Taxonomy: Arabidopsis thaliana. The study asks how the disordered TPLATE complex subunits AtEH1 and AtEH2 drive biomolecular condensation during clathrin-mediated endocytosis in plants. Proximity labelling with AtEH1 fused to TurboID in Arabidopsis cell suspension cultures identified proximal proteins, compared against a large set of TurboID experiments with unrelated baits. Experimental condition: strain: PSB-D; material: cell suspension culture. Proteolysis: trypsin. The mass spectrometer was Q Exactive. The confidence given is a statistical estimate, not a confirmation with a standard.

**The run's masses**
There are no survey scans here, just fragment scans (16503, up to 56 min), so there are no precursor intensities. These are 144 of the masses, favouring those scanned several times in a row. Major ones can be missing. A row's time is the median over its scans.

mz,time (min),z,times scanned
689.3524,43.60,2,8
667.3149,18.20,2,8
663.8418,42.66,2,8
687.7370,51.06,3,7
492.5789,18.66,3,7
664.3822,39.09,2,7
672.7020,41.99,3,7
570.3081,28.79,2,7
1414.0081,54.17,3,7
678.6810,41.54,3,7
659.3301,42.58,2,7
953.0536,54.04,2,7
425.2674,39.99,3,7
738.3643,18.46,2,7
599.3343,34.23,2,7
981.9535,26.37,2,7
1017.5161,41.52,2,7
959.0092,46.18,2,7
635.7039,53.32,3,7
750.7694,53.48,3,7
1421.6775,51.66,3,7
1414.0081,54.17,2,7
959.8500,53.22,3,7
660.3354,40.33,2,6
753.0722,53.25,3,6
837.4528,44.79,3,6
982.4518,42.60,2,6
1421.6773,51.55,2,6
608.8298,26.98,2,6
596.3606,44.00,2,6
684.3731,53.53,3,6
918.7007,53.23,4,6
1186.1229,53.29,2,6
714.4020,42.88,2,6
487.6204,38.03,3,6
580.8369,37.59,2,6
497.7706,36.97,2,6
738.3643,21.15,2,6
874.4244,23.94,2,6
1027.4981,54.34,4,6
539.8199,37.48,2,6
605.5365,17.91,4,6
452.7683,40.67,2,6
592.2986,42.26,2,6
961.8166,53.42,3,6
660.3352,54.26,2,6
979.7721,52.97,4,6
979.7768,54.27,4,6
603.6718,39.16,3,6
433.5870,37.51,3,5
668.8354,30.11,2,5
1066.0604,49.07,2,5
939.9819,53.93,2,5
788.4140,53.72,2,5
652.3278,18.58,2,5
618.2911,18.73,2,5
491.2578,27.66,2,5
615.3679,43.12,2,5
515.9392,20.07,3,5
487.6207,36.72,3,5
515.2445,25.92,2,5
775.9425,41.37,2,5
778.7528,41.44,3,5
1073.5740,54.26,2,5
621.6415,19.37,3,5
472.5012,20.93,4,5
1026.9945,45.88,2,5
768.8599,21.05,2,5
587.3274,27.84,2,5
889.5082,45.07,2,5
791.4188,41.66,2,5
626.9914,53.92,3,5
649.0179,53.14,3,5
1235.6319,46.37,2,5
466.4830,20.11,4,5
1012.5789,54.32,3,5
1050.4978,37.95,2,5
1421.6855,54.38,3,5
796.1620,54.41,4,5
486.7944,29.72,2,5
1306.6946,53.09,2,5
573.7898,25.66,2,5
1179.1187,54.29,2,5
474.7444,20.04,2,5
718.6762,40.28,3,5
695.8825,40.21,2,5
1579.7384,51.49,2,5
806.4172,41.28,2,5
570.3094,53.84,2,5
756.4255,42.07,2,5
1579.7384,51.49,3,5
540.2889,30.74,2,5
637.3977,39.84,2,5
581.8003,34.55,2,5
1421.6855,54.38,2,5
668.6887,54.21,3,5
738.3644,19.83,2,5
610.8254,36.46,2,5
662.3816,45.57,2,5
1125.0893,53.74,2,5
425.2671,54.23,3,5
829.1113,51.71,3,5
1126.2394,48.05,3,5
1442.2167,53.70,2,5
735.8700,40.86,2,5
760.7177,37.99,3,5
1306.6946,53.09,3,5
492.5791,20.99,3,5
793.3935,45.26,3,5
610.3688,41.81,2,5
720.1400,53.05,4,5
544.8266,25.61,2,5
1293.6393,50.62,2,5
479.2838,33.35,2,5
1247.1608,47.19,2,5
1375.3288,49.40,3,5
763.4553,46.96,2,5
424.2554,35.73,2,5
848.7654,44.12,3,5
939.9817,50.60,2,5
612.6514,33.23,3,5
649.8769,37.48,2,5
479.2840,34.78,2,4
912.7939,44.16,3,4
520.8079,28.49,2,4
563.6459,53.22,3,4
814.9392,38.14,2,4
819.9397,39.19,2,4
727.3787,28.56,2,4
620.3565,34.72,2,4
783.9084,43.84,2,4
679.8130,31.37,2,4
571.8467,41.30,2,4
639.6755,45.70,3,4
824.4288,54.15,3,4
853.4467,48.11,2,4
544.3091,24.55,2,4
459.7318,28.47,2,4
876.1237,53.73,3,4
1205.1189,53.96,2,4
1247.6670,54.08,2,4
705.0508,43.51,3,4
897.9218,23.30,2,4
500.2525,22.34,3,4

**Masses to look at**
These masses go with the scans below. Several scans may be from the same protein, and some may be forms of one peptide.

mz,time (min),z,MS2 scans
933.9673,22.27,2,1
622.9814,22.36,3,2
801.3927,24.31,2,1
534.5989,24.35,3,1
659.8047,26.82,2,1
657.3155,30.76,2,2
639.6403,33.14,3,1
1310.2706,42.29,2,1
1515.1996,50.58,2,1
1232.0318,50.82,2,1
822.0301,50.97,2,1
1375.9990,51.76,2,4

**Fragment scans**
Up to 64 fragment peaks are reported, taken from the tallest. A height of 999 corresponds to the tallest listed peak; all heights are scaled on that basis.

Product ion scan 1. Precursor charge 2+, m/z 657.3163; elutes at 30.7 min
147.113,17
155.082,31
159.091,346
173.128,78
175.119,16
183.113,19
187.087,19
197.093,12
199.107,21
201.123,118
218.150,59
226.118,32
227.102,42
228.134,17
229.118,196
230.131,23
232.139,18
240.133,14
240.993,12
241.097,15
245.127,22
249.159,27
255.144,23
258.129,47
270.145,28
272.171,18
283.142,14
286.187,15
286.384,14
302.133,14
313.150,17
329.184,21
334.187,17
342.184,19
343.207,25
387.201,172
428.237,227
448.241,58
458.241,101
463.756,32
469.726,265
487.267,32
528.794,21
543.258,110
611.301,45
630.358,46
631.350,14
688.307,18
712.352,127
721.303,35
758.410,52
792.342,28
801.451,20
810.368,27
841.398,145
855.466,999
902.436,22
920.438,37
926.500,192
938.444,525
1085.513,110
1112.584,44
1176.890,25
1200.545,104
Rank 1: IDFPETYTEAK, 99%
Protein: YTH domain-containing protein ECT3 (ECT3, F4K1Z0)
Ions assigned:
y(1): 147.113
a(2): 201.123
y(2): 218.150
b(2): 229.118
TEA internal: 302.133
y(3)-H2O: 329.184
y(4): 448.241
y(8)²⁺: 469.726
y(9)²⁺: 543.258
y(5): 611.301
y(6): 712.352
PETYTE internal: 721.303
y(7): 841.398
y(8)-H2O: 920.438
y(8): 938.444
y(9): 1085.513
y(10): 1200.545

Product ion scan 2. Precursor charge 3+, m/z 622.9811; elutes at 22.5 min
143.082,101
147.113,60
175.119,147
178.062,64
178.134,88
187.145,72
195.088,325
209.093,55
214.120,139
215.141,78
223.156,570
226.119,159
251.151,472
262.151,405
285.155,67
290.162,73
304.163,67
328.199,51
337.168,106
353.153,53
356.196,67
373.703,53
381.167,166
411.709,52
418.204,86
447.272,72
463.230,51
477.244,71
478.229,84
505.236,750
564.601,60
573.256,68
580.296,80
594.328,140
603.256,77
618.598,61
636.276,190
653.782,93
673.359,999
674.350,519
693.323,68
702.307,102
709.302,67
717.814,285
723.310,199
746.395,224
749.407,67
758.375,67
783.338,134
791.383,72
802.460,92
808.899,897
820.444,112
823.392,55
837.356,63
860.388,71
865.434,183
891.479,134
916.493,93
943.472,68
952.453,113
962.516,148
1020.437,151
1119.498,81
Rank 1: HITLENNENKPVTN[Deamidated]SR, 80% / HITLENNEN[Deamidated]KPVTNSR, 10% / HITLENN[Deamidated]ENKPVTNSR, 5%
Protein: YTH domain-containing protein ECT3 (ECT3, F4K1Z0) (or a close relative)
Ions assigned under the best match:
y(1): 175.119
a(2): 223.156
b(2): 251.151
y(2): 262.151
b(7)²⁺: 411.709
b(4)-H2O: 447.272
y(4): 478.229
y(10)²⁺: 580.296
b(5): 594.328
y(6): 674.350
y(12)-NH3²⁺: 693.323
y(13)²⁺: 758.375
y(14)²⁺: 808.899
y(15)²⁺: 865.434
y(8): 916.493

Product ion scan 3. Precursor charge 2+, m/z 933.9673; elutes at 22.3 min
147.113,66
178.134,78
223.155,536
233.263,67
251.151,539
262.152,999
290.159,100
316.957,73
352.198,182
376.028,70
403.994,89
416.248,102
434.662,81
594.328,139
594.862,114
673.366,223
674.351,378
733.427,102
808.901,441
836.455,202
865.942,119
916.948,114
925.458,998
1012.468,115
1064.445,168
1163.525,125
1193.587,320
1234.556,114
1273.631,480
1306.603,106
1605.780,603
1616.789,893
Rank 1: HITLENNENKPVTN[Deamidated]SR, 85% / something else, 15%
Protein: YTH domain-containing protein ECT3 (ECT3, F4K1Z0) (or a close relative)
Ions assigned:
a(2): 223.155
b(2): 251.151
y(2): 262.152
b(3): 352.198
b(5): 594.328
y(6): 674.351
y(14)²⁺: 808.901
precursor-NH3²⁺: 925.458
b(10): 1193.587
y(11): 1273.631
b(14): 1605.780
y(14): 1616.789

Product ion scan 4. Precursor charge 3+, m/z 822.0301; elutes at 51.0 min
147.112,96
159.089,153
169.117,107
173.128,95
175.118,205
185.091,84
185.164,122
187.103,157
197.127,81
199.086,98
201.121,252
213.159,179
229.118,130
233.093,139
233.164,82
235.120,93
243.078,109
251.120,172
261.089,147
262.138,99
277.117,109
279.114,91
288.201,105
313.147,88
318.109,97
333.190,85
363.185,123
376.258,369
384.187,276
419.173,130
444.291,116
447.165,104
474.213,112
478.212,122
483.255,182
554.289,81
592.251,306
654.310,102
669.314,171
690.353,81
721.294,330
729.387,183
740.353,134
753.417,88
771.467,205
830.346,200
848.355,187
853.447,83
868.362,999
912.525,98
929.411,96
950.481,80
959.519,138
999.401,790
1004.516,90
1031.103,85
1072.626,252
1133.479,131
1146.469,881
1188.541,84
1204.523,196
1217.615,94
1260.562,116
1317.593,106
Rank 1: EMGFPTNAVADALFMFENDTDK via the M+1 peak, 99%
Protein: Proline-rich cell wall protein-like (At5g53330, Q8LG11)
Ions assigned:
y(1): 147.112
a(2): 233.093
b(2)-H2O: 243.078
FM-CO internal: 251.120
b(2): 261.089
y(2): 262.138
FE internal: 277.117
FM internal: 279.114
PTN internal: 313.147
b(3): 318.109
y(3): 363.185
PTNA internal: 384.187
b(4)-H2O: 447.165
y(4): 478.212
PTNAV internal: 483.255
PTNAVA internal: 554.289
y(5): 592.251
y(6): 721.294
b(8)-H2O: 830.346
b(8): 848.355
y(7): 868.362
b(9)-H2O: 929.411
y(8): 999.401
b(11): 1133.479
y(9): 1146.469
b(12): 1204.523
b(13): 1317.593

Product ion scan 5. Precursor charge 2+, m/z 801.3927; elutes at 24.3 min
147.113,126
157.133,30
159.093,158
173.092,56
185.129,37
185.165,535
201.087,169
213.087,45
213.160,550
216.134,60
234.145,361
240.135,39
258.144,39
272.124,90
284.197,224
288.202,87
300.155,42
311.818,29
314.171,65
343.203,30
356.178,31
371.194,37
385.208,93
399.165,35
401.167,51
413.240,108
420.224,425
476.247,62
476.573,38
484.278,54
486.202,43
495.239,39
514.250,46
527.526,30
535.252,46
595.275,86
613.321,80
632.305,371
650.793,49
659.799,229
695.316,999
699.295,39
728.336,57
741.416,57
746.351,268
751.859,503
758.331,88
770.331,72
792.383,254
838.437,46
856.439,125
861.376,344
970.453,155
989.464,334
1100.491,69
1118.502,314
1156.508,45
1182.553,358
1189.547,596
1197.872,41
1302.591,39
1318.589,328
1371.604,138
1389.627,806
Rank 1: VLAEAEKDNPDWSK, 99%
Protein: Proline-rich cell wall protein-like (At5g53330, Q8LG11)
Ions assigned:
y(1): 147.113
LA-CO internal: 157.133
Imm-W: 159.093
AE-CO internal: 173.092
LA internal: 185.129
a(2): 185.165
AE internal: 201.087
PD internal: 213.087
b(2): 213.160
y(2)-H2O: 216.134
y(2): 234.145
EK-H2O internal: 240.135
EK internal: 258.144
AEA internal: 272.124
b(3): 284.197
LAE internal: 314.171
LAEA internal: 385.208
PDW internal: 399.165
AEAE internal: 401.167
b(4): 413.240
y(3): 420.224
b(5): 484.278
y(8)²⁺: 495.239
y(4): 535.252
y(10)²⁺: 595.275
b(6): 613.321
y(5): 632.305
y(11)-H2O²⁺: 650.793
y(11)²⁺: 659.799
y(12)²⁺: 695.316
b(13)²⁺: 728.336
b(7): 741.416
y(6): 746.351
y(13)²⁺: 751.859
precursor-H2O²⁺: 792.383
b(8)-H2O: 838.437
b(8): 856.439
y(7): 861.376
y(8): 989.464
y(9)-H2O: 1100.491
y(9): 1118.502
b(11): 1182.553
y(10): 1189.547
y(11): 1318.589
y(12)-H2O: 1371.604
y(12): 1389.627

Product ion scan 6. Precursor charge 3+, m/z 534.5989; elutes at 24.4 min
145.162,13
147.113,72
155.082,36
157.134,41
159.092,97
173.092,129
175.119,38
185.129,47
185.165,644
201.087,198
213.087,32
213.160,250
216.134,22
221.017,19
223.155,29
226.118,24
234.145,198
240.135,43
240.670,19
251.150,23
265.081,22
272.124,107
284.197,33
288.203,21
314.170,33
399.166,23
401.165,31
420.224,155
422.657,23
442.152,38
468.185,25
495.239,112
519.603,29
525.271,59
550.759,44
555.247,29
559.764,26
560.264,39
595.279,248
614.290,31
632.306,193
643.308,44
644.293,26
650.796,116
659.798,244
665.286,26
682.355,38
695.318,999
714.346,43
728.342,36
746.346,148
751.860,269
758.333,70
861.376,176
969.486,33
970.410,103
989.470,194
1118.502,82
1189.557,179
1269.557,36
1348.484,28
The same neutral mass as scan 5, in a different charge state and at about the same time. Recurring here: that scan's y(8), y(8)²⁺, y(9), y(10), y(10)²⁺, y(11)²⁺, y(12)²⁺ and y(13)²⁺.
Rank 1: VLAEAEKDNPDWSK, 99%
Protein: Proline-rich cell wall protein-like (At5g53330, Q8LG11)
Ions assigned:
y(1): 147.113
LA-CO internal: 157.134
Imm-W: 159.092
AE-CO internal: 173.092
LA internal: 185.129
a(2): 185.165
AE internal: 201.087
PD internal: 213.087
b(2): 213.160
y(2)-H2O: 216.134
y(2): 234.145
AEA internal: 272.124
b(3): 284.197
LAE internal: 314.170
PDW internal: 399.166
AEAE internal: 401.165
y(3): 420.224
y(8)²⁺: 495.239
b(10)-H2O²⁺: 525.271
y(9)-H2O²⁺: 550.759
y(9)²⁺: 559.764
y(10)²⁺: 595.279
y(5)-H2O: 614.290
y(5): 632.306
y(11)-H2O²⁺: 650.796
y(11)²⁺: 659.798
y(12)²⁺: 695.318
b(13)²⁺: 728.342
y(6): 746.346
y(13)²⁺: 751.860
y(7): 861.376
y(8): 989.470
y(9): 1118.502
y(10): 1189.557

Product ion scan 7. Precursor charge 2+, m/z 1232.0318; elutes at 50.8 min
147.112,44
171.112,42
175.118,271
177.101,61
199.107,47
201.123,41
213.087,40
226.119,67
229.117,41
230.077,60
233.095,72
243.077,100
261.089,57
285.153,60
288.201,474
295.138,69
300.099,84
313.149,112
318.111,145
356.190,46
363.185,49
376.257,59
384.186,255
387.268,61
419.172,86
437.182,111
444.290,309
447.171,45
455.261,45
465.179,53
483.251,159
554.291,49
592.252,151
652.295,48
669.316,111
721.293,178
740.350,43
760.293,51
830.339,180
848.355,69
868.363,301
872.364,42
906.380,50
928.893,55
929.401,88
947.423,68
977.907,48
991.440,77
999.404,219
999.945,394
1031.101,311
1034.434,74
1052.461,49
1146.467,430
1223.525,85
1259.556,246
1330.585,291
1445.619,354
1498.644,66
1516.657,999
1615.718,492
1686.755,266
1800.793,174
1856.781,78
Rank 1: EMGFPTNAVADALFMFENDTDK, 90%
Protein: Proline-rich cell wall protein-like (At5g53330, Q8LG11)
Ions assigned:
y(1): 147.112
AV internal: 171.112
PT internal: 199.107
ND internal: 230.077
a(2): 233.095
b(2)-H2O: 243.077
b(2): 261.089
NAV internal: 285.153
PTN-H2O internal: 295.138
b(3)-H2O: 300.099
PTN internal: 313.149
b(3): 318.111
NAVA internal: 356.190
y(3): 363.185
PTNA internal: 384.186
a(4): 437.182
b(4)-H2O: 447.171
b(4): 465.179
PTNAV internal: 483.251
PTNAVA internal: 554.291
y(5): 592.252
y(6): 721.293
b(7)-NH3: 760.293
b(8)-H2O: 830.339
b(8): 848.355
y(7): 868.363
b(9)-H2O: 929.401
b(9): 947.423
y(18)-NH3²⁺: 991.440
y(8): 999.404
y(18)²⁺: 999.945
y(9): 1146.467
precursor-NH3²⁺: 1223.525
y(10): 1259.556
y(11): 1330.585
y(12): 1445.619
y(13)-H2O: 1498.644
y(13): 1516.657
y(14): 1615.718
y(15): 1686.755
y(16): 1800.793

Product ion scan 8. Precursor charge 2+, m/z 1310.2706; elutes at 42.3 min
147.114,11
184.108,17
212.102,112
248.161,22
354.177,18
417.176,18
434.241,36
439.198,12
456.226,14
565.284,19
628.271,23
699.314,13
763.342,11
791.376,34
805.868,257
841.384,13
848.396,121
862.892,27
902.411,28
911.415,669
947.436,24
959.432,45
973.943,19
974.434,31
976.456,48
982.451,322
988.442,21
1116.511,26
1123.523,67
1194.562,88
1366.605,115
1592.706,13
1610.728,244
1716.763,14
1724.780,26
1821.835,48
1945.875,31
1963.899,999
Rank 1: unidentified

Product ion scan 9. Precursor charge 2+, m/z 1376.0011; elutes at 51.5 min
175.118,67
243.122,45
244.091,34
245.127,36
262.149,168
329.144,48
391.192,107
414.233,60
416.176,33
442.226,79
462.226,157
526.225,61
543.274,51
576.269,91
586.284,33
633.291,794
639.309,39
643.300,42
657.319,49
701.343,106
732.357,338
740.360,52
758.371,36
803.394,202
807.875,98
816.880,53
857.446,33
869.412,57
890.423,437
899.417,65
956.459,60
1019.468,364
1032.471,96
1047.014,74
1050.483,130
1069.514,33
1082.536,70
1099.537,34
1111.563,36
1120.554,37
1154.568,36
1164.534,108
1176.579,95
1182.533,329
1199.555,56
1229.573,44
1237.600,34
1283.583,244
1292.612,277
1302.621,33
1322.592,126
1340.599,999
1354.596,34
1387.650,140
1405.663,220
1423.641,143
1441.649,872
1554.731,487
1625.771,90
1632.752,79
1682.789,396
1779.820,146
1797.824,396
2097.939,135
Rank 1: no peptide assigned

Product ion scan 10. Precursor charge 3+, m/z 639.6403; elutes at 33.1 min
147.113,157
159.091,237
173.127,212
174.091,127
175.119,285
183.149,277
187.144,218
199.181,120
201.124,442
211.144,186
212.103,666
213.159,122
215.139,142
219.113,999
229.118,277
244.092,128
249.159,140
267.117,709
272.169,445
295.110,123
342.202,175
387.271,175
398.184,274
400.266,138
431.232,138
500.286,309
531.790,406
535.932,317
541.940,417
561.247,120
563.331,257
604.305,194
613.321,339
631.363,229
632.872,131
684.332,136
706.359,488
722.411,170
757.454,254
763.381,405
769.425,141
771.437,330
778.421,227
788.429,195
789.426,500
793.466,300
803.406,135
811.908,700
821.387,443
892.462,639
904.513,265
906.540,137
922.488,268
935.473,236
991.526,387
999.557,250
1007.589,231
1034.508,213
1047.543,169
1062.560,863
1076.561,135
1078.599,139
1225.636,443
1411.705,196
Rank 1: YMPNWYAVNNTYKPR, 99%
Protein: YTH domain-containing protein ECT3 (ECT3, F4K1Z0)
Ions assigned:
Imm-W: 159.091
y(1): 175.119
PN internal: 212.103
a(2): 267.117
y(2): 272.169
b(2): 295.110
PNW internal: 398.184
y(3): 400.266
y(9)²⁺: 531.790
PNWY internal: 561.247
y(4): 563.331
y(10)²⁺: 613.321
y(11)²⁺: 706.359
y(12)²⁺: 763.381
y(6): 778.421
y(13)²⁺: 811.908
y(7): 892.462
y(8): 991.526
y(9): 1062.560
y(10): 1225.636
y(11): 1411.705

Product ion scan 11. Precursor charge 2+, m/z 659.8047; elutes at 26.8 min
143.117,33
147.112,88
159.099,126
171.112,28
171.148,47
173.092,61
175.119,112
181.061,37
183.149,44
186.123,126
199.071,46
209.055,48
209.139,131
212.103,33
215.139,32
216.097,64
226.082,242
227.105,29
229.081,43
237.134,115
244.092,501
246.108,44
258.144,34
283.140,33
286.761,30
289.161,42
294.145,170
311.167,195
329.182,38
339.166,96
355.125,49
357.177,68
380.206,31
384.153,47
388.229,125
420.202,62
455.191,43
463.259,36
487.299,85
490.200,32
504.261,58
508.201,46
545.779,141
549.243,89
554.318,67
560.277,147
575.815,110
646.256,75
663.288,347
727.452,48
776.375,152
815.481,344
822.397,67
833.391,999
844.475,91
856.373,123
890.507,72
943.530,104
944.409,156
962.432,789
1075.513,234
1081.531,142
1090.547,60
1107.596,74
Rank 1: ENIEGLNEMNR, 99%
Protein: YTH domain-containing protein ECT3 (ECT3, F4K1Z0)
Ions assigned:
GL-CO internal: 143.117
GL internal: 171.112
y(1): 175.119
a(2): 216.097
b(2)-H2O: 226.082
b(2): 244.092
y(2): 289.161
a(3): 329.182
b(3)-H2O: 339.166
b(3): 357.177
y(3): 420.202
y(4): 549.243
y(5)-NH3: 646.256
y(5): 663.288
y(6): 776.375
y(7): 833.391
y(8): 962.432
y(9): 1075.513

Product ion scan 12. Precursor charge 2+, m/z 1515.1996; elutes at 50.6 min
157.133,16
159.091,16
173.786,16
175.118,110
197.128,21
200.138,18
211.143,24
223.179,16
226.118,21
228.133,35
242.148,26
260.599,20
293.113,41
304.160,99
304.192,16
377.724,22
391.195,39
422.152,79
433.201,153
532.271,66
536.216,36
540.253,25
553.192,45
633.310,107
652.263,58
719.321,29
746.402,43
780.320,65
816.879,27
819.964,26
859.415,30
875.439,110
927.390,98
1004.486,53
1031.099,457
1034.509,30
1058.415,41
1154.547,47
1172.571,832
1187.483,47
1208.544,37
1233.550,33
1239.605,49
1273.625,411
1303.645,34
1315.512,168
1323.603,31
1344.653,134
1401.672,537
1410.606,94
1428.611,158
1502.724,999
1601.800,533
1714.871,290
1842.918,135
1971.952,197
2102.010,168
Rank 1: YEEMVQFMEQLVTGATPAEELTVEER, 90%
Protein: 14-3-3-like protein G-BOX factor 14 lambda (GRF6, P48349)
Ions assigned:
y(1): 175.118
VQ-CO internal: 200.138
VQ internal: 228.133
QL internal: 242.148
b(2): 293.113
y(2): 304.160
b(3): 422.152
y(3): 433.201
y(4): 532.271
QFME internal: 536.216
b(4): 553.192
y(5): 633.310
b(5): 652.263
y(6): 746.402
b(6): 780.320
y(7): 875.439
b(7): 927.390
y(8): 1004.486
b(8): 1058.415
y(10)-H2O: 1154.547
y(10): 1172.571
b(9): 1187.483
y(11): 1273.625
b(10): 1315.512
y(12): 1344.653
y(13): 1401.672
b(11)-H2O: 1410.606
b(11): 1428.611
y(14): 1502.724
y(15): 1601.800
y(16): 1714.871
y(17): 1842.918
y(18): 1971.952

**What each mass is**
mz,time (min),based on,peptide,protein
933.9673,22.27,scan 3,HITLENNENKPVTN[Deamidated]SR,ECT3 (or a close relative)
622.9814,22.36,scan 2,HITLENNENKPVTN[Deamidated]SR (site uncertain),ECT3 (or a close relative)
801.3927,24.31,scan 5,VLAEAEKDNPDWSK,Proline-rich cell wall protein-like (Q8LG11)
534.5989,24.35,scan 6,VLAEAEKDNPDWSK,Proline-rich cell wall protein-like (Q8LG11)
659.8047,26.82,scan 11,ENIEGLNEMNR,ECT3
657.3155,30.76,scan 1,IDFPETYTEAK,ECT3
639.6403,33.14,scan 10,YMPNWYAVNNTYKPR,ECT3
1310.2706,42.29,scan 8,unknown,-
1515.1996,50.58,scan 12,YEEMVQFMEQLVTGATPAEELTVEER,GRF6
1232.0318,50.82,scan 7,EMGFPTNAVADALFMFENDTDK,Proline-rich cell wall protein-like (Q8LG11)
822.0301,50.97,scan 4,EMGFPTNAVADALFMFENDTDK via the M+1 peak,Proline-rich cell wall protein-like (Q8LG11)
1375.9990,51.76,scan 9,unknown,-

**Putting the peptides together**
- Scans 1, 2, 3, 10 and 11: 4 peptides of YTH domain-containing protein ECT3 (ECT3, F4K1Z0). These scans cover residues 173-187, 196-206, 252-262 and 366-381 of its 495 residues. 1 of the peptides could also come from a close relative.
- Scans 4, 5, 6 and 7: 2 peptides of Proline-rich cell wall protein-like (At5g53330, Q8LG11). These scans cover residues 110-123 and 190-211 of its 221 residues.